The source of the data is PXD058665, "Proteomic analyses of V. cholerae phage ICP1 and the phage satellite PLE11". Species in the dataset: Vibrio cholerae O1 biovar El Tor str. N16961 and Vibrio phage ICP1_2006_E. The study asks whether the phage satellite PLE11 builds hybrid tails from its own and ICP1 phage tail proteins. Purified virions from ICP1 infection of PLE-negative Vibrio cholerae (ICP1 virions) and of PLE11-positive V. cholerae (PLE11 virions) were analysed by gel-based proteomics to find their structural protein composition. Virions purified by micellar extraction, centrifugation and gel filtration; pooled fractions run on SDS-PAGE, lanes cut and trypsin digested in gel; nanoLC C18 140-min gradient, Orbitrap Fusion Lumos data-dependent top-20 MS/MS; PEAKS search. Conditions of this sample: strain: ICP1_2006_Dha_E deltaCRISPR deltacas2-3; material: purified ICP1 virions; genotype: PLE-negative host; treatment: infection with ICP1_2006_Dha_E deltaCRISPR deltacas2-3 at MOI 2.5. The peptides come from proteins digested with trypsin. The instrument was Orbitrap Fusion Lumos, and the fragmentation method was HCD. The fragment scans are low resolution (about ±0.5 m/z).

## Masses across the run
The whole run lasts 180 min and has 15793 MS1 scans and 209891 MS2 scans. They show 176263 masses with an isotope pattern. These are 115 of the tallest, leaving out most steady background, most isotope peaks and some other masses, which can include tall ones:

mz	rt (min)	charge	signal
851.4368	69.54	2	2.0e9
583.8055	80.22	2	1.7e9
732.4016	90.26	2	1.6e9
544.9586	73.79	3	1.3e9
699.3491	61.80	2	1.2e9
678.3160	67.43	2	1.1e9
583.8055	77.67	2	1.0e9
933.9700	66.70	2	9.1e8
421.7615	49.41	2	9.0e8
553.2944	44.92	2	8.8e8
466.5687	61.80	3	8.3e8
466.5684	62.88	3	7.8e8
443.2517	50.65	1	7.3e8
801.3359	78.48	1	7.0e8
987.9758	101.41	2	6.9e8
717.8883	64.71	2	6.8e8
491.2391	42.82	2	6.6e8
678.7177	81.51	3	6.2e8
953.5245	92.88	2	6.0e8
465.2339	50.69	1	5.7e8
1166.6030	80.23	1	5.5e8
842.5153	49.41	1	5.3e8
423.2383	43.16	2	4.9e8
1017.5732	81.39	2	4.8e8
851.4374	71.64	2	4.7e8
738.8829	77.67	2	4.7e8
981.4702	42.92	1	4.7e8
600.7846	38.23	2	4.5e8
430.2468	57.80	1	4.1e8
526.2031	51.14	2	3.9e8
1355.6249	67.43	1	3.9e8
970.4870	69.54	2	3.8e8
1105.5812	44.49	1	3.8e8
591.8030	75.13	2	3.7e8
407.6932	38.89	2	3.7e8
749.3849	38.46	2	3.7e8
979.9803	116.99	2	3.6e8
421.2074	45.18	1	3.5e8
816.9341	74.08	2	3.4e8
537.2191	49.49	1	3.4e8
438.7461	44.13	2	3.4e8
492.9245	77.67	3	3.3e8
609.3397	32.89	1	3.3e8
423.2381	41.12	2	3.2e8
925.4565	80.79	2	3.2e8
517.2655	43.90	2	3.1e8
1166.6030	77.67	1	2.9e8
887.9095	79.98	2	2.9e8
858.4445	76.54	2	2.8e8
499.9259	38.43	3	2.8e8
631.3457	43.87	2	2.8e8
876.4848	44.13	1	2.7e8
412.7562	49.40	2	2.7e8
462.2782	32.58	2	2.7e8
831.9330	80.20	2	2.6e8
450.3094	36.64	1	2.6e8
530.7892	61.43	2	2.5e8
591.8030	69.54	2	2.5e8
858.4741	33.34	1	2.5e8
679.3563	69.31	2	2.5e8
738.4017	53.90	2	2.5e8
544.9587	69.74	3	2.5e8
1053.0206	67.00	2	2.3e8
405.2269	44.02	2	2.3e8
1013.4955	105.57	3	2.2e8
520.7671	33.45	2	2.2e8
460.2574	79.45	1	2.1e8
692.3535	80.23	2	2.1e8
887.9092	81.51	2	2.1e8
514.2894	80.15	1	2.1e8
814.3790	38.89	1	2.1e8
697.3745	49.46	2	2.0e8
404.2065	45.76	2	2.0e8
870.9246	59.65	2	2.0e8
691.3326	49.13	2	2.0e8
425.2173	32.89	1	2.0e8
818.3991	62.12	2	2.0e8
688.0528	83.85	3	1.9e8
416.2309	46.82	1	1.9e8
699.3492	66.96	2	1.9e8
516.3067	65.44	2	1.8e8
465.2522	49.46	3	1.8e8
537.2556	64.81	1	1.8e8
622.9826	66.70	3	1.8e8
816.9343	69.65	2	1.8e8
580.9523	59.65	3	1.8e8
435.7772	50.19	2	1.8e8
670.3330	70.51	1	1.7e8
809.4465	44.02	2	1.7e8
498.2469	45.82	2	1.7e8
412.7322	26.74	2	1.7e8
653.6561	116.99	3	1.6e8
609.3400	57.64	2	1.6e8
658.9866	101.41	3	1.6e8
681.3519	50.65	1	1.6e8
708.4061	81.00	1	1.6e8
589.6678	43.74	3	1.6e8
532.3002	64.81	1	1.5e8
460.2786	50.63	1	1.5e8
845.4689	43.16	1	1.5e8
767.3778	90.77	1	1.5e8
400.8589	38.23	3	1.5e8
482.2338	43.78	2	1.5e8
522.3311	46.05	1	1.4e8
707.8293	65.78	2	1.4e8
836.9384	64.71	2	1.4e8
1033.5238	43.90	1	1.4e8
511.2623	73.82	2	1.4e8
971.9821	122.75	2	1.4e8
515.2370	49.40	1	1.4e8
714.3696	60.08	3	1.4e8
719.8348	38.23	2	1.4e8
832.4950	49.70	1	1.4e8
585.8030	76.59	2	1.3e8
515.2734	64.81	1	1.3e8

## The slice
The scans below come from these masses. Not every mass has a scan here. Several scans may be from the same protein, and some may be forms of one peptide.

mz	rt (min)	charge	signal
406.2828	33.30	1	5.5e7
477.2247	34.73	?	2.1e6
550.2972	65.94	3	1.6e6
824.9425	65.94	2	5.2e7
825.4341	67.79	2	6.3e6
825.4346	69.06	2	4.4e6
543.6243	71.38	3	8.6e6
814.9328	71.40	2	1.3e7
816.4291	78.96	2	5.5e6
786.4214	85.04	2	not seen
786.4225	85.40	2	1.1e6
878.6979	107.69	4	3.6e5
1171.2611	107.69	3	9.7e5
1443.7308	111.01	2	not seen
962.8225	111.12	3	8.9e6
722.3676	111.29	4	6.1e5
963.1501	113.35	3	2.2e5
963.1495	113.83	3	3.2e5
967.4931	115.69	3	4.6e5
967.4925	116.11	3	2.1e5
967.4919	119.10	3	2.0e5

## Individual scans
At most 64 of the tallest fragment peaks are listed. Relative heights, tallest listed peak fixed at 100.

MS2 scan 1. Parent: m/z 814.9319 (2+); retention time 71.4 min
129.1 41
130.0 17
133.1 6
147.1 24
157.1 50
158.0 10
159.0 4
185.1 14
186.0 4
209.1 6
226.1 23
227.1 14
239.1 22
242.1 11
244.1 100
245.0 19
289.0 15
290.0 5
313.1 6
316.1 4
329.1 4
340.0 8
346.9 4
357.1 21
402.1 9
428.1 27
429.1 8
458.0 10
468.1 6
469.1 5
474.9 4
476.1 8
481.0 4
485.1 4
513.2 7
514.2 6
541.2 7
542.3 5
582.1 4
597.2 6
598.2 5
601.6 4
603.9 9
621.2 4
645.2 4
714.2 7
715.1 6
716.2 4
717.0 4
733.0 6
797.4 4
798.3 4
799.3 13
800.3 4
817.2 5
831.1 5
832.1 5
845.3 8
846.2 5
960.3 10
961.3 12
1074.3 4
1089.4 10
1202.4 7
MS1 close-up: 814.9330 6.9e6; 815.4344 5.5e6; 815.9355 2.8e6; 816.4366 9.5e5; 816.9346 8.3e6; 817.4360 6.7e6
Peak annotations:
| m/z | ion |
|---|---|
| 147.1 | y1 +K |
| 244.1 | y2 +P |
| 357.1 | y3 +I |
| 485.1 | y4 +Q |
| 645.2 | y5 +C[+57.0215] |
| 960.3 | y7 +EW |
| 185.1 | b2 +AI |
| 313.1 | b3 +Q |
| 428.1 | b4 +D |
| 541.2 | b5 +L |
| 798.3 | b7 +KE |
| 129.1 | y1-H2O |
| 226.1 | y2-H2O |
| 157.1 | a2 |
| 513.2 | a5 |
| 429.1 | b4 M+1 |
ID: AIQDLKEWC[+57.0215]QIPK
Chance of being right: 99%
Other contenders: none close

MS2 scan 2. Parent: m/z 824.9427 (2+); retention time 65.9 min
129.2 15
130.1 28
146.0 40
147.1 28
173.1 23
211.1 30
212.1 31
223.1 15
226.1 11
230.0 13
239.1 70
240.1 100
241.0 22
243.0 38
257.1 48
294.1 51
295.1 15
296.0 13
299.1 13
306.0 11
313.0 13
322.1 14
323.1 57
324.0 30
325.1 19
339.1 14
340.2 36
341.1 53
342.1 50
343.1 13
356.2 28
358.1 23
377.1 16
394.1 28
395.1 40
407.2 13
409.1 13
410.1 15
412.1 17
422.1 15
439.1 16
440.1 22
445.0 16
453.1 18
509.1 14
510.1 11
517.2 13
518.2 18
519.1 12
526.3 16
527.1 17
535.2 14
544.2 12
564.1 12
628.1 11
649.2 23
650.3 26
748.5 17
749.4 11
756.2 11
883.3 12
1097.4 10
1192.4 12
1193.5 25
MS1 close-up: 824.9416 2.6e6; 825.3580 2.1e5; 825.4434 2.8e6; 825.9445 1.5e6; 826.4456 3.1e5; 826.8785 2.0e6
Peak annotations:
| m/z | ion |
|---|---|
| 147.1 | y1 +K |
| 294.1 | y2 +F |
| 407.2 | y3 +L |
| 535.2 | y4 +Q |
| 649.2 | y5 +N |
| 748.5 | y6 +V |
| 1192.4 | y10 |
| 257.1 | b2 +QQ |
| 358.1 | b3 +T |
| 544.2 | b5 +VS |
| 130.1 | y1-NH3 |
| 517.2 | y4-H2O |
| 518.2 | y4-NH3 |
| 239.1 | b2-H2O |
| 240.1 | b2-NH3 |
| 341.1 | b3-NH3 |
| 440.1 | b4-NH3 |
| 526.3 | b5-H2O |
| 527.1 | b5-NH3 |
| 756.2 | b7-NH3 |
| 883.3 | b8-H2O |
| 1097.4 | b10-NH3 |
ID: QQTVSTQQVNQLFK
Chance of being right: 99%
Other contenders: none close

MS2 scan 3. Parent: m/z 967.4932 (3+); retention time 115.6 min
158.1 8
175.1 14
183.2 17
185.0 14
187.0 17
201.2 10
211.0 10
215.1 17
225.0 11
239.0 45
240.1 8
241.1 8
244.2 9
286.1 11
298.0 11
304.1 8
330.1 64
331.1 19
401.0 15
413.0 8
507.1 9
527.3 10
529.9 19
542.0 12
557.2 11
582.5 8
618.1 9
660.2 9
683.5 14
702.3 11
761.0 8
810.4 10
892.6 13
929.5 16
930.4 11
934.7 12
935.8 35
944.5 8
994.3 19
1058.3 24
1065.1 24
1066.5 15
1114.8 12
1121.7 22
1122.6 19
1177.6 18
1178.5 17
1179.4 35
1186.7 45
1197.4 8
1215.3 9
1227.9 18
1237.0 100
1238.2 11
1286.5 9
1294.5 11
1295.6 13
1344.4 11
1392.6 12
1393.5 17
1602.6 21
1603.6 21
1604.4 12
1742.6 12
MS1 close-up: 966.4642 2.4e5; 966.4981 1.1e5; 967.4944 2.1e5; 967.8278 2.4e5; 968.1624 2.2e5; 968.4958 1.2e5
Peak annotations:
| m/z | ion |
|---|---|
| 175.1 | y1 +R |
| 660.2 | y5 |
| 1392.6 | y11 |
| 1602.6 | y13 +PL |
| 929.5 | y15^2+ +VR |
| 1065.1 | y17^2+ +E[+14.0157]Q |
| 1121.7 | y18^2+ +I |
| 1237.0 | y20^2+ +TE |
| 1286.5 | y21^2+ +V |
| 934.7 | y23^3+ +DD |
| 215.1 | b2 +VD |
| 330.1 | b3 +D |
| 286.1 | y2-NH3 |
| 187.0 | a2 |
| 401.0 | a4 |
| 1603.6 | y13 M+1 |
ID: VDDVTEIE[+14.0157]QVRPLVDEEFINGWQR
Chance of being right: 65%
Other contenders: VDDVTE[+14.0157]IEQVRPLVDEEFINGWQR (20%); something unlisted (15%)
These differ only in where the modification sits.

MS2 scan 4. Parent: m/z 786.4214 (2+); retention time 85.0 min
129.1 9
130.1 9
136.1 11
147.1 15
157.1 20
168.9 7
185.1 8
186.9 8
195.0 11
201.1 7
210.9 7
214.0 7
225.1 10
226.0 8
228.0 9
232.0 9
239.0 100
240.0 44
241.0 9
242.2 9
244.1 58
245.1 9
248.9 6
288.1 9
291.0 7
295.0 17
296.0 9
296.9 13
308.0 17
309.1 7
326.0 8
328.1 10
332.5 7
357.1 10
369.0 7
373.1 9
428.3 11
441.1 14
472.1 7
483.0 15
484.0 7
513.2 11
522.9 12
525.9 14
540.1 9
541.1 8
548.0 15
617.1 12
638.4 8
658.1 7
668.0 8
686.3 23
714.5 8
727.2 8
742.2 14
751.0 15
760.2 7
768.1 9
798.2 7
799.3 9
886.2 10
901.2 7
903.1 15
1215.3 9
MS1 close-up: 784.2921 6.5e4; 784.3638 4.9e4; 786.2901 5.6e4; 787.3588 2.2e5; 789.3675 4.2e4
Compared with scan 1, the neutral mass is about 57.02 Da lighter. Shared peaks include scan 1's b2, b4, b7, y1, y2 and y3.
Peak annotations:
| m/z | ion |
|---|---|
| 147.1 | y1 +K |
| 244.1 | y2 +P |
| 357.1 | y3 +I |
| 751.0 | y12^2+ |
| 185.1 | b2 +AI |
| 428.3 | b4 +QD |
| 798.2 | b7 +LKE |
| 1215.3 | b10 +WCQ |
| 129.1 | y1-H2O |
| 130.1 | y1-NH3 |
| 295.0 | b3-H2O |
| 157.1 | a2 |
| 513.2 | a5 |
ID: AIQDLKEWCQIPK
Chance of being right: 99%
Other contenders: none close

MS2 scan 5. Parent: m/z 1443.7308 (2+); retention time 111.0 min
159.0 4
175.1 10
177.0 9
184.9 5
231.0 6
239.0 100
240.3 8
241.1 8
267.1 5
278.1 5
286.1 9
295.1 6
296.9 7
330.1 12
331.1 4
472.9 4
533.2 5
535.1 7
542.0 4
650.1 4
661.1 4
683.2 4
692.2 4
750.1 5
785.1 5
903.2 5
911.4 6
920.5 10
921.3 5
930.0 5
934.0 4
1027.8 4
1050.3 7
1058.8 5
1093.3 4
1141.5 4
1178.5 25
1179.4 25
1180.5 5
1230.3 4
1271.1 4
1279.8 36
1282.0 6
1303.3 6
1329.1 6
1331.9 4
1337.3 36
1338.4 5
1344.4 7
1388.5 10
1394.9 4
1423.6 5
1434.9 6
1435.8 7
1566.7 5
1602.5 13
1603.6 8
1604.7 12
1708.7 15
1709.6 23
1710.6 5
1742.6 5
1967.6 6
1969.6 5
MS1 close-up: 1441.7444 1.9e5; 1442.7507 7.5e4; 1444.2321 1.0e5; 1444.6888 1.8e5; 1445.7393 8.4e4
Peak annotations:
| m/z | ion |
|---|---|
| 175.1 | y1 +R |
| 920.5 | y7 |
| 1178.5 | y9 +EE |
| 1602.5 | y13 |
| 1179.4 | y19^2+ |
| 330.1 | b3 +VDD |
| 1708.7 | b15 |
| 286.1 | y2-NH3 |
| 1434.9 | p-H2O^2+ |
| 159.0 | Imm-W |
| 921.3 | y7 M+1 |
| 1603.6 | y13 M+1 |
ID: VDDVTEIEQVRPLVDEEFINGWQR
Chance of being right: 90%
Other contenders: none close

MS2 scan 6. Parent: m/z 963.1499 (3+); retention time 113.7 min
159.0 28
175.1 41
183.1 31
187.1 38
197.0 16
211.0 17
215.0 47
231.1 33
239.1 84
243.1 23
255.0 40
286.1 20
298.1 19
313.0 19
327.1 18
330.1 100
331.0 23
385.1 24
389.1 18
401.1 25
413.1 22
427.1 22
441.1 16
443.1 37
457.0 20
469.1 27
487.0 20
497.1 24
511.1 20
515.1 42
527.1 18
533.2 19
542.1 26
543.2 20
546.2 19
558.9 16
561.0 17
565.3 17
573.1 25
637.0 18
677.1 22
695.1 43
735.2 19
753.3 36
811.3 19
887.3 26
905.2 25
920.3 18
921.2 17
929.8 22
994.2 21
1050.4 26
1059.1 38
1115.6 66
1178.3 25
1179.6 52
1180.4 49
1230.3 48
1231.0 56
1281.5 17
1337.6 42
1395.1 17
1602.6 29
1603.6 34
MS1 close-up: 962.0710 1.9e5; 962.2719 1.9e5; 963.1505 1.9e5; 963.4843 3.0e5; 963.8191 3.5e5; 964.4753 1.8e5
Peak annotations:
| m/z | ion |
|---|---|
| 175.1 | y1 +R |
| 546.2 | y4 +GWQ |
| 1050.4 | y8 |
| 1603.6 | y13 |
| 929.8 | y15^2+ +VR |
| 994.2 | y16^2+ +Q |
| 1230.3 | y20^2+ |
| 1337.6 | y22^2+ +DV |
| 1395.1 | y23^2+ +D |
| 215.0 | b2 +VD |
| 330.1 | b3 +D |
| 286.1 | y2-NH3 |
| 197.0 | b2-H2O |
| 187.1 | a2 |
| 1179.6 | y19^2+ or y9 |
| 159.0 | Imm-W |
ID: VDDVTEIEQVRPLVDEEFIN[+0.9840]GWQR
Chance of being right: 80%
Other contenders: VDDVTEIEQ[+0.9840]VRPLVDEEFINGWQR (5%)
These differ only in where the modification sits.

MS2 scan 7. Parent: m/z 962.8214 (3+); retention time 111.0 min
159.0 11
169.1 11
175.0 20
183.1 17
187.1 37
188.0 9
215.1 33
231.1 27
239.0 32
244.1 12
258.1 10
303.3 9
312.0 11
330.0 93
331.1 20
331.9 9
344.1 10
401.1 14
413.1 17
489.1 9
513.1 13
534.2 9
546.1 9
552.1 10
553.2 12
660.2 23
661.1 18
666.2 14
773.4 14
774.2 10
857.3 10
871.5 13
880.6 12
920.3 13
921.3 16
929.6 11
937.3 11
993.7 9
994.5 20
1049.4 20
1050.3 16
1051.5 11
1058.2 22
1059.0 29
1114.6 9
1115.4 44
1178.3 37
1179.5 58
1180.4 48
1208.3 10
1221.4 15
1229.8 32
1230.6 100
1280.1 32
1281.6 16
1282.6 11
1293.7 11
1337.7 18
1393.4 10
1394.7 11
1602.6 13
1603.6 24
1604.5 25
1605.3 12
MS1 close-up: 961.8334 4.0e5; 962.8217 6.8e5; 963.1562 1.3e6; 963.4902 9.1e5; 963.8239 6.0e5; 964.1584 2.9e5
The same neutral mass as scan 5, in a different charge state and at about the same time. The peaks in common include scan 5's b3, y1, y7, y13 and y19^2+.
Peak annotations:
| m/z | ion |
|---|---|
| 175.0 | y1 +R |
| 489.1 | y3 +WQ |
| 546.1 | y4 +G |
| 660.2 | y5 +N |
| 773.4 | y6 +I |
| 920.3 | y7 +F |
| 1049.4 | y8 +E |
| 1602.6 | y13 |
| 929.6 | y15^2+ +VR |
| 993.7 | y16^2+ +Q |
| 1058.2 | y17^2+ +E |
| 1114.6 | y18^2+ +I |
| 1179.5 | y19^2+ +E |
| 1229.8 | y20^2+ +T |
| 215.1 | b2 +VD |
| 330.0 | b3 +D |
| 312.0 | b3-H2O |
| 187.1 | a2 |
| 159.0 | Imm-W |
| 1050.3 | y8 M+1 |
ID: VDDVTEIEQVRPLVDEEFINGWQR
Chance of being right: 99%
Other contenders: none close

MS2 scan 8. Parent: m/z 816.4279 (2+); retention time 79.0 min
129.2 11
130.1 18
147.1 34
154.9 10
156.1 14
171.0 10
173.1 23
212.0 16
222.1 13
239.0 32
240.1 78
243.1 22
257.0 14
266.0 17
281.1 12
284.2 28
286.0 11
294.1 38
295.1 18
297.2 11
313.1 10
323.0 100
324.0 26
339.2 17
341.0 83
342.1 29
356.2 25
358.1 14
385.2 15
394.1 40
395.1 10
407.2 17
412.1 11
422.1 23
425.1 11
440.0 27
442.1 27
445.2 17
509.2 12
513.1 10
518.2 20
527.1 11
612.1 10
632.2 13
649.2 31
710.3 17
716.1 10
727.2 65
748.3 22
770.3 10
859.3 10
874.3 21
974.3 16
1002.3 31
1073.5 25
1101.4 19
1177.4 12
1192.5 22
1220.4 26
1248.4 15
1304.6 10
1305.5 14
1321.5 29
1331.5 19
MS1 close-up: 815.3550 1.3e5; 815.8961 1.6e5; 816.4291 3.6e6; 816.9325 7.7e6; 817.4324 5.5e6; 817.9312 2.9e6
Against scan 2, the neutral mass is about 17.03 Da lighter. Shared peaks include scan 2's y1, y2, y3, y5, y6 and y10. Shifted by that mass: scan 2's b2 to 240.1, b3 to 341.0, b5 to 527.1.
Peak annotations:
| m/z | ion |
|---|---|
| 147.1 | y1 +K |
| 294.1 | y2 +F |
| 407.2 | y3 +L |
| 649.2 | y5 +NQ |
| 748.3 | y6 +V |
| 1192.5 | y10 |
| 240.1 | b2 +[-17.0265]-QQ |
| 341.0 | b3 +T |
| 440.0 | b4 +V |
| 527.1 | b5 +S |
| 130.1 | y1-NH3 |
| 518.2 | y4-NH3 |
| 632.2 | y5-NH3 |
| 859.3 | y7-NH3 |
| 222.1 | b2-H2O |
| 323.0 | b3-H2O |
| 422.1 | b4-H2O |
| 509.2 | b5-H2O |
| 1321.5 | b12-NH3 |
| 212.0 | a2 |
| 313.1 | a3 |
| 412.1 | a4 |
ID: [-17.0265]-QQTVSTQQVNQLFK
Chance of being right: 99%
Other contenders: none close

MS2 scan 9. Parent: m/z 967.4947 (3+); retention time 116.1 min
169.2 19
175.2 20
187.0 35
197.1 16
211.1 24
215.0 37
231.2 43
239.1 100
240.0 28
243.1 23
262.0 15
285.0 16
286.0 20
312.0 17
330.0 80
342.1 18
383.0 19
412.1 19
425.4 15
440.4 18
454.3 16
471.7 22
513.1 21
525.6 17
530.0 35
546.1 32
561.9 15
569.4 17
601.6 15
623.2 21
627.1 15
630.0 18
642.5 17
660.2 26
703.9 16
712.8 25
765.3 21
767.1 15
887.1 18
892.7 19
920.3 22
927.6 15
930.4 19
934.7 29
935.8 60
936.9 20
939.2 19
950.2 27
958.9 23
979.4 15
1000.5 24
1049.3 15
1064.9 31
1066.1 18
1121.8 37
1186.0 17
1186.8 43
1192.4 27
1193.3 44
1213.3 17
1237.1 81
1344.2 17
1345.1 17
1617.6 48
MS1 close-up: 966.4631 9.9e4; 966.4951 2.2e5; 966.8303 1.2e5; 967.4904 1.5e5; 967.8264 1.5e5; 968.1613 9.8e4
Against scan 5, this peptide measures about 14.02 Da heavier. The peaks in common include that scan's b3, y1 and y7. Moved by the same mass, divided by the ion's charge: that scan's y9 to 1192.4, y19^2+ to 1186.0.
Peak annotations:
| m/z | ion |
|---|---|
| 175.2 | y1 +R |
| 546.1 | y4 +GWQ |
| 660.2 | y5 +N |
| 920.3 | y7 +FI |
| 1049.3 | y8 +E |
| 1192.4 | y9 +E[+14.0157] |
| 703.9 | y11^2+ +VD |
| 887.1 | y14^2+ +RPL |
| 1000.5 | y16^2+ +QV |
| 1121.8 | y18^2+ +IE |
| 1186.0 | y19^2+ +E |
| 1237.1 | y20^2+ +T |
| 934.7 | y23^3+ +DDV |
| 215.0 | b2 +VD |
| 330.0 | b3 +D |
| 530.0 | b5 +VT |
| 285.0 | y2-H2O |
| 286.0 | y2-NH3 |
| 927.6 | y15-H2O^2+ |
| 197.1 | b2-H2O |
| 312.0 | b3-H2O |
| 187.0 | a2 |
| 1064.9 | y17^2+ or b18^2+ |
ID: VDDVTEIEQVRPLVDE[+14.0157]EFINGWQR
Chance of being right: 65%
Other contenders: VDDVTEIEQVRPLVDEE[+14.0157]FINGWQR (15%); VDDVTEIEQVRPLVD[+14.0157]EEFINGWQR (5%); something unlisted (15%)
These differ only in where the modification sits.

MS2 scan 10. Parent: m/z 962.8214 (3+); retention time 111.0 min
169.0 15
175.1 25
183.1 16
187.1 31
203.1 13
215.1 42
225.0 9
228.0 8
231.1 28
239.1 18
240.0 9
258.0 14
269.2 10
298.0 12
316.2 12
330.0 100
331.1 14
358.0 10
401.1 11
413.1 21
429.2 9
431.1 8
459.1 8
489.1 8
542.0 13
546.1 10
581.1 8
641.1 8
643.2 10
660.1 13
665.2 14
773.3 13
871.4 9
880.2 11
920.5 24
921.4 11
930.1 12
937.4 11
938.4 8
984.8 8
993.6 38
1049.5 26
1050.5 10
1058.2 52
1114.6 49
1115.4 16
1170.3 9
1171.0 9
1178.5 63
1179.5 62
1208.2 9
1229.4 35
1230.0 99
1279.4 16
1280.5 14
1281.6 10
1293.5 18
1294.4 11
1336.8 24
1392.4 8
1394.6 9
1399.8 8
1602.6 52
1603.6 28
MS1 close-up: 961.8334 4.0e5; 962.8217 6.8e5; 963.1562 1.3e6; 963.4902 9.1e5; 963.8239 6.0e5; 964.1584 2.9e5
The same precursor as scan 7 and at about the same time. The peaks in common include that scan's y6, y7, y8, y13, y16^2+, y17^2+, y18^2+ and y20^2+.
Peak annotations:
| m/z | ion |
|---|---|
| 175.1 | y1 +R |
| 489.1 | y3 +WQ |
| 546.1 | y4 +G |
| 660.1 | y5 +N |
| 773.3 | y6 +I |
| 920.5 | y7 +F |
| 1049.5 | y8 +E |
| 1178.5 | y9 +E |
| 1293.5 | y10 +D |
| 1602.6 | y13 +PLV |
| 880.2 | y14^2+ +R |
| 993.6 | y16^2+ +QV |
| 1058.2 | y17^2+ +E |
| 1114.6 | y18^2+ +I |
| 1230.0 | y20^2+ +TE |
| 1279.4 | y21^2+ +V |
| 1336.8 | y22^2+ +D |
| 1394.6 | y23^2+ +D |
| 215.1 | b2 +VD |
| 330.0 | b3 +D |
| 429.2 | b4 +V |
| 1171.0 | b20^2+ |
| 641.1 | b6-H2O |
| 187.1 | a2 |
| 401.1 | a4 |
| 643.2 | y5-NH3 or b11^2+ |
| 921.4 | y7 M+1 |
| 1050.5 | y8 M+1 |
| 1294.4 | y10 M+1 |
| 1603.6 | y13 M+1 |
ID: VDDVTEIEQVRPLVDEEFINGWQR
Chance of being right: 99%
Other contenders: none close

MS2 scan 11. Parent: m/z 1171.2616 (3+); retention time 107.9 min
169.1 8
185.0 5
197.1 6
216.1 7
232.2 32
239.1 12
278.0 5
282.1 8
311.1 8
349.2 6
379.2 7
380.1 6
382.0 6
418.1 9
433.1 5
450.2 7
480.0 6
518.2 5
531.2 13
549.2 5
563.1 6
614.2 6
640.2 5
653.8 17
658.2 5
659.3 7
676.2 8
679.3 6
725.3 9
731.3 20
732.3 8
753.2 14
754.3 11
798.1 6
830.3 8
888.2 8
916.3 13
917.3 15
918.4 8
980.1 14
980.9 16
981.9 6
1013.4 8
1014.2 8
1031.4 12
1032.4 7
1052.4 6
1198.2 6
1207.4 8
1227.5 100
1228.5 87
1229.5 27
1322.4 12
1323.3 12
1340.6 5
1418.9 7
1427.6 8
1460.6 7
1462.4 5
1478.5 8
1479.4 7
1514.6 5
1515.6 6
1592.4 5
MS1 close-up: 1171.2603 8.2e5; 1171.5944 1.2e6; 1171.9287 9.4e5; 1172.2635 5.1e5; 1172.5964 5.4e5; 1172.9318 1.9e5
Peak annotations:
| m/z | ion |
|---|---|
| 232.2 | y2 +GR |
| 418.1 | y4 +AD |
| 531.2 | y5 +I |
| 731.3 | y7 +SI |
| 830.3 | y8 +V |
| 917.3 | y9 +S |
| 1031.4 | y10 +N |
| 1227.5 | y12 +PV |
| 614.2 | y12^2+ |
| 1340.6 | y13 +I |
| 1427.6 | y14 +S |
| 1514.6 | y15 +S |
| 676.2 | b6 |
| 1013.4 | y10-H2O |
| 659.3 | b6-NH3 |
| 732.3 | y7 M+1 |
| 918.4 | y9 M+1 |
| 1032.4 | y10 M+1 |
| 1228.5 | y12 M+1 |
| 1515.6 | y15 M+1 |
ID: LLTNYAPPSPTC[+57.0215]IYYQDSSIPVNSVSIIADGR
Chance of being right: 90%
Other contenders: none close

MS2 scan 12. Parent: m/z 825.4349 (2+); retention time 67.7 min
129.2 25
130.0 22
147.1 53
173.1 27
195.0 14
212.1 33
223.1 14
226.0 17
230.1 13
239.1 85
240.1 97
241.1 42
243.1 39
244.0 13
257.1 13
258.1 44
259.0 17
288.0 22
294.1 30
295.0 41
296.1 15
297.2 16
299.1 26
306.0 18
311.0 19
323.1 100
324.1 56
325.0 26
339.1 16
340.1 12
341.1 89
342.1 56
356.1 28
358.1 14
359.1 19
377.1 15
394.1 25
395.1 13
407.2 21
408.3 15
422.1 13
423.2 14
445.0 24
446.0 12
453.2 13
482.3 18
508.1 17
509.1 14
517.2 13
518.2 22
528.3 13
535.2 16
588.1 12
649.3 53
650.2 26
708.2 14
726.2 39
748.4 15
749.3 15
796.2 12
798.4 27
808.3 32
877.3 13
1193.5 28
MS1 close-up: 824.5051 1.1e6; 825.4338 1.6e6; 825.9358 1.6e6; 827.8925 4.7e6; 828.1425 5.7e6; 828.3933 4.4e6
Against scan 2, the neutral mass is about 0.98 Da heavier. Shared peaks include scan 2's b2, b3, y1, y2, y3, y4, y5 and y6.
Peak annotations:
| m/z | ion |
|---|---|
| 147.1 | y1 +K |
| 294.1 | y2 +F |
| 407.2 | y3 +L |
| 535.2 | y4 +Q |
| 649.3 | y5 +N |
| 748.4 | y6 +V |
| 877.3 | y7 +Q[+0.9840] |
| 1193.5 | y10 +STQ |
| 257.1 | b2 +QQ |
| 358.1 | b3 +T |
| 517.2 | y4-H2O |
| 518.2 | y4-NH3 |
| 239.1 | b2-H2O |
| 240.1 | b2-NH3 |
| 341.1 | b3-NH3 |
| 650.2 | y5 M+1 |
ID: QQTVSTQQ[+0.9840]VNQLFK
Chance of being right: 65%
Other contenders: QQTVSTQQVN[+0.9840]QLFK (10%); QQTVSTQ[+0.9840]QVNQLFK (10%); QQ[+0.9840]TVSTQQVNQLFK (5%)
These differ only in where the modification sits.

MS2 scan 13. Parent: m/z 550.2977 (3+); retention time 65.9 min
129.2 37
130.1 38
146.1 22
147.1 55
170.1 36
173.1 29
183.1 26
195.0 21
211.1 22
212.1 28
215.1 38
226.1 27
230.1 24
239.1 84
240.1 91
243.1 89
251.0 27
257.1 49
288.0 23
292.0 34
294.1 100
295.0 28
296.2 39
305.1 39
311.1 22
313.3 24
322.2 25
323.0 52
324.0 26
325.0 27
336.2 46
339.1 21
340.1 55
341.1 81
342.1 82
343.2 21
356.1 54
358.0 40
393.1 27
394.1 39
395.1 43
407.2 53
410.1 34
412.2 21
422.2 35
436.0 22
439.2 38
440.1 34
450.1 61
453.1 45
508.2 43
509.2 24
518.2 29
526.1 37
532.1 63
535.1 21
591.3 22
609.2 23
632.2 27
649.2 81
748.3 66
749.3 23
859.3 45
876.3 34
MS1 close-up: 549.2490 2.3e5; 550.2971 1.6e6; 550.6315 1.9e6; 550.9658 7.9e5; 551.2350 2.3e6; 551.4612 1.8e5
Same neutral mass as scan 2, in a different charge state and at about the same time. Shared peaks include scan 2's b2, b3, y1, y2, y3, y4, y5 and y6.
Peak annotations:
| m/z | ion |
|---|---|
| 147.1 | y1 +K |
| 294.1 | y2 +F |
| 407.2 | y3 +L |
| 535.1 | y4 +Q |
| 649.2 | y5 +N |
| 748.3 | y6 +V |
| 876.3 | y7 +Q |
| 257.1 | b2 +QQ |
| 358.0 | b3 +T |
| 239.1 | b2-H2O |
| 340.1 | b3-H2O |
| 439.2 | y7^2+ or b4-H2O |
| 749.3 | y6 M+1 |
ID: QQTVSTQQVNQLFK
Chance of being right: 99%
Other contenders: none close

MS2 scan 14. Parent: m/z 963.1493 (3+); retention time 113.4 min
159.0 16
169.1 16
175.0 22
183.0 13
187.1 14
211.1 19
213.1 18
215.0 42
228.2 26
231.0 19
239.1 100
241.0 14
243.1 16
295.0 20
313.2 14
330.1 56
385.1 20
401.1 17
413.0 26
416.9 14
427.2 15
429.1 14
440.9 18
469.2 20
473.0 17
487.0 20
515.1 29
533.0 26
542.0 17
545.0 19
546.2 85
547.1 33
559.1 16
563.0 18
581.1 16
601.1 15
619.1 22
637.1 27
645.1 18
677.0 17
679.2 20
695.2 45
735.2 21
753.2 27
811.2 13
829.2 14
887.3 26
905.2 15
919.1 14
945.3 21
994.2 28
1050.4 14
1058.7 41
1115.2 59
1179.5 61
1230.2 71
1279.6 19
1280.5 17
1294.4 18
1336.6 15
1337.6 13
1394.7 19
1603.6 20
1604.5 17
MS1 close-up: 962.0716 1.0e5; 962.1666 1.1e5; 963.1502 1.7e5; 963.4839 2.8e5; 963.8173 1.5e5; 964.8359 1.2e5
Against scan 7, this peptide measures about 0.98 Da heavier. Shared peaks include scan 7's b2, b3, y1, y4, y16^2+, y17^2+ and y20^2+.
Peak annotations:
| m/z | ion |
|---|---|
| 175.0 | y1 +R |
| 546.2 | y4 +GWQ |
| 1050.4 | y8 |
| 1179.5 | y9 +E |
| 1294.4 | y10 +D |
| 1603.6 | y13 +PLV |
| 994.2 | y16^2+ +QVR |
| 1058.7 | y17^2+ +E |
| 1115.2 | y18^2+ +I |
| 1230.2 | y20^2+ +TE |
| 1279.6 | y21^2+ +V |
| 1394.7 | y23^2+ +DD |
| 215.0 | b2 +VD |
| 330.1 | b3 +D |
| 429.1 | b4 +V |
| 187.1 | a2 |
| 401.1 | a4 |
| 159.0 | Imm-W |
| 547.1 | y4 M+1 |
| 1604.5 | y13 M+1 |
ID: VDDVTEIEQVRPLVDEEFIN[+0.9840]GWQR
Chance of being right: 90%
Other contenders: none close

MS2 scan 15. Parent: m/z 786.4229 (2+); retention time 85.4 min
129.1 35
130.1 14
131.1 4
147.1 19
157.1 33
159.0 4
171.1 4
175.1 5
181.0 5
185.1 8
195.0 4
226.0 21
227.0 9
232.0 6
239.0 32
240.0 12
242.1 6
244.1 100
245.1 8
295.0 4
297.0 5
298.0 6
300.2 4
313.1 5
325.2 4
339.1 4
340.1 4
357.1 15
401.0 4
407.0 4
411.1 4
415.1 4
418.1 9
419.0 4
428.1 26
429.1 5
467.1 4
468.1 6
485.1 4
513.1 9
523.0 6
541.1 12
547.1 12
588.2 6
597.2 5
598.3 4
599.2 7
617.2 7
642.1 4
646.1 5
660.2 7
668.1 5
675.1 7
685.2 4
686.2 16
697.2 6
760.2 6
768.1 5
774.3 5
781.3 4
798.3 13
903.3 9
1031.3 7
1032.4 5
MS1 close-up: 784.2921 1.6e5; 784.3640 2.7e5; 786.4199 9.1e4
Same precursor as scan 4 and at about the same time. Recurring here: that scan's b2, b4, b7, y1, y2 and y3.
Peak annotations:
| m/z | ion |
|---|---|
| 147.1 | y1 +K |
| 244.1 | y2 +P |
| 357.1 | y3 +I |
| 485.1 | y4 +Q |
| 588.2 | y5 +C |
| 774.3 | y6 +W |
| 903.3 | y7 +E |
| 1031.3 | y8 +K |
| 185.1 | b2 +AI |
| 313.1 | b3 +Q |
| 428.1 | b4 +D |
| 541.1 | b5 +L |
| 798.3 | b7 +KE |
| 129.1 | y1-H2O |
| 226.0 | y2-H2O |
| 339.1 | y3-H2O |
| 340.1 | y3-NH3 |
| 467.1 | y4-H2O |
| 468.1 | y4-NH3 |
| 295.0 | b3-H2O |
| 411.1 | b4-NH3 |
| 781.3 | b7-NH3 |
| 157.1 | a2 |
| 513.1 | a5 |
| 159.0 | Imm-W |
| 429.1 | b4 M+1 |
| 1032.4 | y8 M+1 |
ID: AIQDLKEWCQIPK
Chance of being right: 99%
Other contenders: none close

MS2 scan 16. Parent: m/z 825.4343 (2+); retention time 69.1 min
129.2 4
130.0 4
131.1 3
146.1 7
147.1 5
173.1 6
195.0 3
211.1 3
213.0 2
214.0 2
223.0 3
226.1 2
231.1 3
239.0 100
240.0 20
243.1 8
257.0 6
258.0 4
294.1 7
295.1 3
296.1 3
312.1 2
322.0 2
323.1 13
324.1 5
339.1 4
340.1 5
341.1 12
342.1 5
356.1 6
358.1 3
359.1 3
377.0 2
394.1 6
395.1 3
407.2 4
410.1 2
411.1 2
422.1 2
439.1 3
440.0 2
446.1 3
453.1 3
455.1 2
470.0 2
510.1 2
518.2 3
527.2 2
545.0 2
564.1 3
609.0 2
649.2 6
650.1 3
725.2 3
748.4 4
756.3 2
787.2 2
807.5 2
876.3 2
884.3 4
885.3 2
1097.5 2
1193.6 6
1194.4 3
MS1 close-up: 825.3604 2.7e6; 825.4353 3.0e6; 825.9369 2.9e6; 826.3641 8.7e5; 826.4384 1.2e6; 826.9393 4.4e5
Against scan 13, this peptide measures about 0.98 Da heavier. The peaks in common include scan 13's b2, b3, y2, y3, y5, y6 and y7.
Peak annotations:
| m/z | ion |
|---|---|
| 294.1 | y2 +FK |
| 407.2 | y3 +L |
| 649.2 | y5 +NQ |
| 748.4 | y6 +V |
| 876.3 | y7 +Q |
| 1193.6 | y10 +STQ[+0.9840] |
| 257.0 | b2 +QQ |
| 358.1 | b3 +T |
| 323.1 | b6^2+ +VST |
| 518.2 | y4-NH3 |
| 239.0 | b2-H2O |
| 340.1 | b3-H2O |
| 341.1 | b3-NH3 |
| 439.1 | b4-H2O |
| 527.2 | b5-NH3 |
| 756.3 | b7-H2O |
| 884.3 | b8-H2O |
| 1097.5 | b10-H2O |
| 650.1 | y5 M+1 |
| 1194.4 | y10 M+1 |
ID: QQTVSTQ[+0.9840]QVNQLFK
Chance of being right: 55%
Other contenders: QQTVSTQQ[+0.9840]VNQLFK (35%)
These differ only in where the modification sits.

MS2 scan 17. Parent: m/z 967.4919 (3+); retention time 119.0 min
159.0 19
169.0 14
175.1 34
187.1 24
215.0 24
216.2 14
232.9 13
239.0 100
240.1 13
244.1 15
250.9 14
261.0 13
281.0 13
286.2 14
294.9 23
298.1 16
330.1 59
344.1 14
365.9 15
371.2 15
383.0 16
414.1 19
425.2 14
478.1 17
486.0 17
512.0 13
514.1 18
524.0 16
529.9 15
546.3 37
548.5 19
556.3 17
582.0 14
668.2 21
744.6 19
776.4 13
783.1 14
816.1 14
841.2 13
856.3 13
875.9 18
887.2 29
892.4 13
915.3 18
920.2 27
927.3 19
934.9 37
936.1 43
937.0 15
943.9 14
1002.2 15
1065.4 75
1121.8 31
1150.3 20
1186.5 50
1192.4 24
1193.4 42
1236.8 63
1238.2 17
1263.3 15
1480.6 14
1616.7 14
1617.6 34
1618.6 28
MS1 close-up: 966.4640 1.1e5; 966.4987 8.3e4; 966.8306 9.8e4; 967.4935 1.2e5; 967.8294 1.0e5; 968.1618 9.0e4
Peak annotations:
| m/z | ion |
|---|---|
| 175.1 | y1 +R |
| 546.3 | y4 +GWQ |
| 1192.4 | y9 |
| 1616.7 | y13 |
| 887.2 | y14^2+ +R |
| 1065.4 | y17^2+ +EQV |
| 1121.8 | y18^2+ +I |
| 1186.5 | y19^2+ +E |
| 1236.8 | y20^2+ +T |
| 934.9 | y23^3+ +DDV |
| 215.0 | b2 +VD |
| 330.1 | b3 +D |
| 286.2 | y2-NH3 |
| 187.1 | a2 |
| 159.0 | Imm-W |
ID: VDDVTEIEQVRPLVDE[+14.0157]EFINGWQR
Chance of being right: 40%
Other contenders: VDDVTEIEQVRPLVDEE[+14.0157]FINGWQR (40%); something unlisted (20%)
These differ only in where the modification sits.

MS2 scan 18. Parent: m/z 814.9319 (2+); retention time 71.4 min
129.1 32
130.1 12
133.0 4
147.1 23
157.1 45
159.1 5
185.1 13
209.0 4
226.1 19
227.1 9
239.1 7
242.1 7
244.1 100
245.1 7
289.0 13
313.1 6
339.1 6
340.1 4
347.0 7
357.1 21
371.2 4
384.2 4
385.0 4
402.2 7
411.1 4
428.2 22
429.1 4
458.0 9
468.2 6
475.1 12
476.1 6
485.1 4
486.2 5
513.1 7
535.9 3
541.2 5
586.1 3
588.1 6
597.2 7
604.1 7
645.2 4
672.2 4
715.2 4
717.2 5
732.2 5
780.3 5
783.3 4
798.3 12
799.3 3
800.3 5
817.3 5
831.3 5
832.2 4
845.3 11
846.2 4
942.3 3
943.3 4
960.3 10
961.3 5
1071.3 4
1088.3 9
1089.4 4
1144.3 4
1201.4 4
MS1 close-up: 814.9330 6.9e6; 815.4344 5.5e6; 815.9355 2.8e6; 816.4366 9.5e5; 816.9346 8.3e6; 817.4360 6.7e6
Same precursor as scan 1 and at about the same time. Shared peaks include scan 1's b5, b7, y1, y2, y3, y4, y5 and y7.
Peak annotations:
| m/z | ion |
|---|---|
| 147.1 | y1 +K |
| 244.1 | y2 +P |
| 357.1 | y3 +I |
| 485.1 | y4 +Q |
| 645.2 | y5 +C[+57.0215] |
| 831.3 | y6 +W |
| 960.3 | y7 +E |
| 1088.3 | y8 +K |
| 1201.4 | y9 +L |
| 185.1 | b2 +AI |
| 313.1 | b3 +Q |
| 428.2 | b4 +D |
| 541.2 | b5 +L |
| 798.3 | b7 +KE |
| 1144.3 | b9 +WC[+57.0215] |
| 129.1 | y1-H2O |
| 226.1 | y2-H2O |
| 339.1 | y3-H2O |
| 468.2 | y4-NH3 |
| 942.3 | y7-H2O |
| 943.3 | y7-NH3 |
| 411.1 | b4-NH3 |
| 780.3 | b7-H2O |
| 157.1 | a2 |
| 513.1 | a5 |
| 159.1 | Imm-W |
| 429.1 | b4 M+1 |
| 799.3 | b7 M+1 |
| 961.3 | y7 M+1 |
| 1089.4 | y8 M+1 |
ID: AIQDLKEWC[+57.0215]QIPK
Chance of being right: 99%
Other contenders: none close

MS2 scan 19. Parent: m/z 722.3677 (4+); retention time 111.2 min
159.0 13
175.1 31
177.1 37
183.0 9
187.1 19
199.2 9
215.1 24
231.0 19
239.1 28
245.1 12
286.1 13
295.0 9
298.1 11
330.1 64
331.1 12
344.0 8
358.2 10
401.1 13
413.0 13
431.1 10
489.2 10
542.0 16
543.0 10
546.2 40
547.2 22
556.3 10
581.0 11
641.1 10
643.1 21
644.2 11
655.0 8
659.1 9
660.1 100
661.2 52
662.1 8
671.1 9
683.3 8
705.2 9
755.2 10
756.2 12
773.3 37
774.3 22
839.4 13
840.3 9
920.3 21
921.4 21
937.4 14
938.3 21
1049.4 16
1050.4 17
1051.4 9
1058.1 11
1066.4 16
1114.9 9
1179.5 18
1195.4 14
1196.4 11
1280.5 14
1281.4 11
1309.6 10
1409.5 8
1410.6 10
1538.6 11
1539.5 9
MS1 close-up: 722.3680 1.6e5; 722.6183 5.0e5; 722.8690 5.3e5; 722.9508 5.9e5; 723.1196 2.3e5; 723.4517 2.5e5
Same neutral mass as scan 7, at another charge and at about the same time. The peaks in common include that scan's y3, y4, y5, y6, y8, y17^2+, y18^2+ and y19^2+.
Peak annotations:
| m/z | ion |
|---|---|
| 175.1 | y1 +R |
| 489.2 | y3 +WQ |
| 245.1 | y3^2+ |
| 546.2 | y4 +G |
| 660.1 | y5 +N |
| 773.3 | y6 +I |
| 1049.4 | y8 +EF |
| 1058.1 | y17^2+ |
| 1114.9 | y18^2+ +I |
| 1179.5 | y19^2+ +E |
| 215.1 | b2 +VD |
| 330.1 | b3 +D |
| 659.1 | b6 +VTE |
| 286.1 | y2-NH3 |
| 683.3 | b12-NH3^2+ |
| 187.1 | a2 |
| 643.1 | y5-NH3 or b11^2+ |
| 755.2 | y6-H2O or b7-NH3 |
| 159.0 | Imm-W |
| 661.2 | y5 M+1 |
| 774.3 | y6 M+1 |
ID: VDDVTEIEQVRPLVDEEFINGWQR
Chance of being right: 99%
Other contenders: none close

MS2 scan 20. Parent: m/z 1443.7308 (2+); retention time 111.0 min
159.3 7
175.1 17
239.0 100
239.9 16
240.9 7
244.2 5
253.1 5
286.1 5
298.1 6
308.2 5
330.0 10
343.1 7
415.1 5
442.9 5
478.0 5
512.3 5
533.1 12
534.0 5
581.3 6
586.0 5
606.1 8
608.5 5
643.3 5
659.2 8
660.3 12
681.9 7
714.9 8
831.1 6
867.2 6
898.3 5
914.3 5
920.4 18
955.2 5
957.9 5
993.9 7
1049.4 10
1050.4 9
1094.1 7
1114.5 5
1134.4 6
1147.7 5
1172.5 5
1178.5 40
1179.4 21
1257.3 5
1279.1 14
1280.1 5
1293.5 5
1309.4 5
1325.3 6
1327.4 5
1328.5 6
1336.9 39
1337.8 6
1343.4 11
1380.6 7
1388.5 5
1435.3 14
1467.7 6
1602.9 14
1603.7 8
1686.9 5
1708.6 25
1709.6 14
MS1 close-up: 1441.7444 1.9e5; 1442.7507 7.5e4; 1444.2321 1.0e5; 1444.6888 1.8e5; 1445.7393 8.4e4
Same precursor as scan 5 and at about the same time. The peaks in common include scan 5's b3, y1, y7, y9 and y13.
Peak annotations:
| m/z | ion |
|---|---|
| 175.1 | y1 +R |
| 660.3 | y5 |
| 920.4 | y7 +FI |
| 1049.4 | y8 +E |
| 1178.5 | y9 +E |
| 1293.5 | y10 +D |
| 1602.9 | y13 +PLV |
| 1114.5 | y18^2+ |
| 1279.1 | y21^2+ +VTE |
| 1336.9 | y22^2+ +D |
| 330.0 | b3 +VDD |
| 659.2 | b6 +VTE |
| 286.1 | y2-NH3 |
| 643.3 | y5-NH3 |
| 512.3 | b5-H2O |
| 1179.4 | y9 M+1 |
| 1603.7 | y13 M+1 |
ID: VDDVTEIEQVRPLVDEEFINGWQR
Chance of being right: 99%
Other contenders: none close

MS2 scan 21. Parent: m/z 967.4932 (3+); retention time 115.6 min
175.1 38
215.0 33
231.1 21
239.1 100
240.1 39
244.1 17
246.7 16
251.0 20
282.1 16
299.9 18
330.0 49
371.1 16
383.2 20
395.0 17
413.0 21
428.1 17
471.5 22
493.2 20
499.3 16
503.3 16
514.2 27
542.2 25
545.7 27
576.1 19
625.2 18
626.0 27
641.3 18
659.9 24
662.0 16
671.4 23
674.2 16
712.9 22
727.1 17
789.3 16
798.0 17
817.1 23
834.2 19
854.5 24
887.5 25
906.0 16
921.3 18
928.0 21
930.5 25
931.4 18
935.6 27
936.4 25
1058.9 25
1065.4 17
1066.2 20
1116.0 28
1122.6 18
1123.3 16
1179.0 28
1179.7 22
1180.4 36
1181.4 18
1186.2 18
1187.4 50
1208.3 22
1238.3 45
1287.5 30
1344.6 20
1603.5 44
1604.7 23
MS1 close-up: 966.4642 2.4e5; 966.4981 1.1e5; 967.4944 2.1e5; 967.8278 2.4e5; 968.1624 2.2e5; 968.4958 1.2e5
Peak annotations:
| m/z | ion |
|---|---|
| 175.1 | y1 +R |
| 1065.4 | y17^2+ |
| 1186.2 | y19^2+ +EI |
| 215.0 | b2 +VD |
| 330.0 | b3 +D |
| 641.3 | b6-H2O |
ID: VDDVTEIEQVRPLVD[+14.0157]EEFINGWQR
Chance of being right: 10%
Other contenders: VDDVTEIEQVRPLVDE[+14.0157]EFINGWQR (10%); VDDVTEIEQVRPLVDEE[+14.0157]FINGWQR (10%); VDDVTEIE[+14.0157]QVRPLVDEEFINGWQR (5%); something unlisted (65%)
These differ only in where the modification sits.

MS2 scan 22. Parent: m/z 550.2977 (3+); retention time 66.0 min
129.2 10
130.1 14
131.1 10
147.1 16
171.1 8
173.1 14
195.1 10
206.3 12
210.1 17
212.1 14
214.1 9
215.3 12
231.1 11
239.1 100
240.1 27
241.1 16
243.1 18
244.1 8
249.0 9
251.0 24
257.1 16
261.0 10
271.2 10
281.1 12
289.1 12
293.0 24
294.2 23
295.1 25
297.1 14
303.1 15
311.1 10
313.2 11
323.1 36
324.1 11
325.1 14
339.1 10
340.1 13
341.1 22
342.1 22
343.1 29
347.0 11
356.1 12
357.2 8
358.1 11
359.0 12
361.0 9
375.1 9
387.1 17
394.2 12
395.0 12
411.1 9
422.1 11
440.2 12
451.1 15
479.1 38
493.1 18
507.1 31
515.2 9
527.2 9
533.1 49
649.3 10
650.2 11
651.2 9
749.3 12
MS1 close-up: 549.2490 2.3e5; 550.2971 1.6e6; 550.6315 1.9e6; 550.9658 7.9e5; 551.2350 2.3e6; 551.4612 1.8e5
The same precursor as scan 13 and at about the same time. Shared peaks include scan 13's b2, b3, y1 and y5.
Peak annotations:
| m/z | ion |
|---|---|
| 147.1 | y1 +K |
| 649.3 | y5 |
| 257.1 | b2 +QQ |
| 358.1 | b3 +T |
| 323.1 | b6^2+ +VST |
| 239.1 | b2-H2O |
ID: QQTVSTQQVNQLFK
Chance of being right: 90%
Other contenders: none close

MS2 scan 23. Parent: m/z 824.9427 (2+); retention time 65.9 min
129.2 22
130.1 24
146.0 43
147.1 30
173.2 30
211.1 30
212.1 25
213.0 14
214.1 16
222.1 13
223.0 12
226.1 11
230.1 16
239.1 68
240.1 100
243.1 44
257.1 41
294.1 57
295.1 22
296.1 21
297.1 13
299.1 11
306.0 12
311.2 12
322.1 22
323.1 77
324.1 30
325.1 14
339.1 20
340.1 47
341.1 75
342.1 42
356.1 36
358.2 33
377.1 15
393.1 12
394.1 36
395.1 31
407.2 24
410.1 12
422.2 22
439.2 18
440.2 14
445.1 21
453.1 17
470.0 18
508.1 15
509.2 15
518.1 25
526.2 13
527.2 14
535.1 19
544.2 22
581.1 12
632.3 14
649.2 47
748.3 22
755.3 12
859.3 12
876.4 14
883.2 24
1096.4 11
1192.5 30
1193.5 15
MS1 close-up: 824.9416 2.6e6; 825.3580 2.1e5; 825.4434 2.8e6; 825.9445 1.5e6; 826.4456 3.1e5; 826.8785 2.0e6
Same precursor as scan 2 and at about the same time. Recurring here: scan 2's b3, b5, y1, y2, y3, y5, y6 and y10.
Peak annotations:
| m/z | ion |
|---|---|
| 147.1 | y1 +K |
| 294.1 | y2 +F |
| 407.2 | y3 +L |
| 649.2 | y5 +NQ |
| 748.3 | y6 +V |
| 876.4 | y7 +Q |
| 1192.5 | y10 +STQ |
| 257.1 | b2 +QQ |
| 358.2 | b3 +T |
| 544.2 | b5 +VS |
| 130.1 | y1-NH3 |
| 632.3 | y5-NH3 |
| 239.1 | b2-H2O |
| 240.1 | b2-NH3 |
| 340.1 | b3-H2O |
| 341.1 | b3-NH3 |
| 439.2 | b4-H2O |
| 526.2 | b5-H2O |
| 527.2 | b5-NH3 |
| 755.3 | b7-H2O |
| 1193.5 | y10 M+1 |
ID: QQTVSTQQVNQLFK
Chance of being right: 99%
Other contenders: none close

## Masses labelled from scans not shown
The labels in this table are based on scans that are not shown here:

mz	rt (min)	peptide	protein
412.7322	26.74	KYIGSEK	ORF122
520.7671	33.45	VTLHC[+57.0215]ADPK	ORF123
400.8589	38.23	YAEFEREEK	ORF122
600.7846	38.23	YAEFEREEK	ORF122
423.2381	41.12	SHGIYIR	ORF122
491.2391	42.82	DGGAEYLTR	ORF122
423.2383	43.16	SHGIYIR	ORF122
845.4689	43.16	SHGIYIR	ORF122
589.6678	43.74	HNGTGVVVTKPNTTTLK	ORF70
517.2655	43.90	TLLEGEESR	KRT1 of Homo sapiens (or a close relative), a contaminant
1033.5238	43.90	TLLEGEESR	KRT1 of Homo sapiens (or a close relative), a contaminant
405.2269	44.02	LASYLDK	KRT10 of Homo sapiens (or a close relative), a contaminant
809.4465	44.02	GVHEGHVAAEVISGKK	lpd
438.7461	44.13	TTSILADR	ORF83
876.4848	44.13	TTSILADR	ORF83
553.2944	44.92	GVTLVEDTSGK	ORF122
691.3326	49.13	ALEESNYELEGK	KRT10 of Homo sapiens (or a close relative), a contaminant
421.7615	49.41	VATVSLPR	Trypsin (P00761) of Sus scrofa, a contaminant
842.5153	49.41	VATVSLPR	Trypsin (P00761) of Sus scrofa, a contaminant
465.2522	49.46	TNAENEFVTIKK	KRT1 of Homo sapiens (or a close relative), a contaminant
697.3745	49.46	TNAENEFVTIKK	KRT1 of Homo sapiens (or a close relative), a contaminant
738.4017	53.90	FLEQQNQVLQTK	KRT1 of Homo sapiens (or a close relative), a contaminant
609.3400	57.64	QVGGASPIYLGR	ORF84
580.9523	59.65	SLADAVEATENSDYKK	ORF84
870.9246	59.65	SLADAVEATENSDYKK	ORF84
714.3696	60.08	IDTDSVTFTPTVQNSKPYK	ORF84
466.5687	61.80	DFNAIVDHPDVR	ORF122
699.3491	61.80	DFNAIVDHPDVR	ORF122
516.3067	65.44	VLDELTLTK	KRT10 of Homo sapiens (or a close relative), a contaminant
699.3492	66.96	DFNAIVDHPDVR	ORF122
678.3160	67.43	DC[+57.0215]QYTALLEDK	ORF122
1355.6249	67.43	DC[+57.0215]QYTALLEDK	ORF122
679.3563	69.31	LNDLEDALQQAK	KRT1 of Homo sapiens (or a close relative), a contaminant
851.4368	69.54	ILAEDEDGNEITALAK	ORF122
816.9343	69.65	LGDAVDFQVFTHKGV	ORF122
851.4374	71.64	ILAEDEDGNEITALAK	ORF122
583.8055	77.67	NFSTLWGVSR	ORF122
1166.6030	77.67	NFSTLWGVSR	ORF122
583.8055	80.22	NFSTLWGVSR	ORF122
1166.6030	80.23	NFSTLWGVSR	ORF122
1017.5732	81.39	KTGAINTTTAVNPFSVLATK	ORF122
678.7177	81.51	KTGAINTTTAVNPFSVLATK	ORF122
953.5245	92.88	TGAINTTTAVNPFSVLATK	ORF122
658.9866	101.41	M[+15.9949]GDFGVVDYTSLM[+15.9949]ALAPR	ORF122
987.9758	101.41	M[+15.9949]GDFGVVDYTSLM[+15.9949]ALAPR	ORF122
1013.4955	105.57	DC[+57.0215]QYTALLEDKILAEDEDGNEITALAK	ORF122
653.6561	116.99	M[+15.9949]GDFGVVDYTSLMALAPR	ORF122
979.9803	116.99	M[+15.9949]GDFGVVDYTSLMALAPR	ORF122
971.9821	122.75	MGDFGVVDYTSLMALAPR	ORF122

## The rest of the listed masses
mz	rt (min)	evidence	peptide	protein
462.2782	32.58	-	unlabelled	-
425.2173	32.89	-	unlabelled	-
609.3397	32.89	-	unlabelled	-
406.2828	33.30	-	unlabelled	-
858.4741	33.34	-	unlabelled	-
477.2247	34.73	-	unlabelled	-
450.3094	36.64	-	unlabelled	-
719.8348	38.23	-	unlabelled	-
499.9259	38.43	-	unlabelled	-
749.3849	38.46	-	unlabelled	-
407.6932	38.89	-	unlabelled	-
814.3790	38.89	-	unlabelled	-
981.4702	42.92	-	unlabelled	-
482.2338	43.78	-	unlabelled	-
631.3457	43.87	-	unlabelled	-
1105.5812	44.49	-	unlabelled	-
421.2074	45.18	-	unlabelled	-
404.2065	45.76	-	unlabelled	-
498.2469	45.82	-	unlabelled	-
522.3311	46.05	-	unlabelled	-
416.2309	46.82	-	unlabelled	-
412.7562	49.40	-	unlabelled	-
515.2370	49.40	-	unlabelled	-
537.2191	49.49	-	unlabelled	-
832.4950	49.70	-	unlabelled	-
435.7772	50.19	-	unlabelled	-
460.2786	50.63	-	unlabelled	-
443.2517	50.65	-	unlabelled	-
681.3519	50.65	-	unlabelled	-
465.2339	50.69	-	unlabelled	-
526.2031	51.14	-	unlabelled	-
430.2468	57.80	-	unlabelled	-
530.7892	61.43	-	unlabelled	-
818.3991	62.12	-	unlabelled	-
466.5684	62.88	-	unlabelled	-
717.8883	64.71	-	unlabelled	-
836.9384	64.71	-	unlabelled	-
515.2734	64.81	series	likely an ethoxylated polymer, one of a series 44.026 Da apart in neutral mass	-
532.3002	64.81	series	likely an ethoxylated polymer, one of a series 44.026 Da apart in neutral mass	-
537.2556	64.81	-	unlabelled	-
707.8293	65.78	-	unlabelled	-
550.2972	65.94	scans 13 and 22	QQTVSTQQVNQLFK	ORF71
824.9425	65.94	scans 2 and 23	QQTVSTQQVNQLFK	ORF71
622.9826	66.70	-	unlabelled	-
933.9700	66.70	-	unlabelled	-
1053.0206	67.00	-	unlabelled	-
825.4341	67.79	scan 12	QQTVSTQQ[+0.9840]VNQLFK (site uncertain)	ORF71
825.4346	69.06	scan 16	QQTVSTQ[+0.9840]QVNQLFK (site uncertain)	ORF71
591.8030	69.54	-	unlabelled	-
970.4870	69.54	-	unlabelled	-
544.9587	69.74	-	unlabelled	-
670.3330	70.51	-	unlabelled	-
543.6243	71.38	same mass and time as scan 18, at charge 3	AIQDLKEWC[+57.0215]QIPK	ORF71
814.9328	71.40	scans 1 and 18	AIQDLKEWC[+57.0215]QIPK	ORF71
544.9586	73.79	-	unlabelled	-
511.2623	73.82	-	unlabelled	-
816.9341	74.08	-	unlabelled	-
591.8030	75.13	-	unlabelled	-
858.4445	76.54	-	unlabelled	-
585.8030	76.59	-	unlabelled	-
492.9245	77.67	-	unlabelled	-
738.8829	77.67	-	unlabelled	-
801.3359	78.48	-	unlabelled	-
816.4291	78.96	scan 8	[-17.0265]-QQTVSTQQVNQLFK	ORF71
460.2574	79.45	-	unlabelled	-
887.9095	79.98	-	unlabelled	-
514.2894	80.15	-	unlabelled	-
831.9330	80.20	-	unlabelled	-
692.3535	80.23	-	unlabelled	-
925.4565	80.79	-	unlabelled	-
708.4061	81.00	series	likely an ethoxylated polymer, one of a series 44.026 Da apart in neutral mass	-
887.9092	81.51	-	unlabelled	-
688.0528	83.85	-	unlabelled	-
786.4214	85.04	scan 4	AIQDLKEWCQIPK	ORF71
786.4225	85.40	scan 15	AIQDLKEWCQIPK	ORF71
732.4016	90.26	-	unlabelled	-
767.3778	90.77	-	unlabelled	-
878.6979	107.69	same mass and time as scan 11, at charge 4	LLTNYAPPSPTC[+57.0215]IYYQDSSIPVNSVSIIADGR	ORF71
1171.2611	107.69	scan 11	LLTNYAPPSPTC[+57.0215]IYYQDSSIPVNSVSIIADGR	ORF71
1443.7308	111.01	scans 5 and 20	VDDVTEIEQVRPLVDEEFINGWQR	ORF71
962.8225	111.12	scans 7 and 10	VDDVTEIEQVRPLVDEEFINGWQR	ORF71
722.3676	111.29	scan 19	VDDVTEIEQVRPLVDEEFINGWQR	ORF71
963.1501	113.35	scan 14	VDDVTEIEQVRPLVDEEFIN[+0.9840]GWQR	ORF71
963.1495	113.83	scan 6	VDDVTEIEQVRPLVDEEFIN[+0.9840]GWQR (site uncertain)	ORF71
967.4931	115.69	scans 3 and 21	VDDVTEIE[+14.0157]QVRPLVDEEFINGWQR (site uncertain)	ORF71
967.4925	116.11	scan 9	VDDVTEIEQVRPLVDE[+14.0157]EFINGWQR (site uncertain)	ORF71
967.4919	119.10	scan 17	VDDVTEIEQVRPLVDE[+14.0157]EFINGWQR (only a guess)	ORF71, if the peptide is right

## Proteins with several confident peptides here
- Scans 1, 2, 3, 4, 5, 6, 7, 8, 9, 10, 11, 12, 13, 14, 15, 16, 18, 19, 20, 22 and 23: 4 peptides of Uncharacterized protein ORF71 (ORF71, F1D193, Vibrio phage ICP1). These scans cover residues 2-84 of its 120 residues. Scans 17 and 21 may belong here too.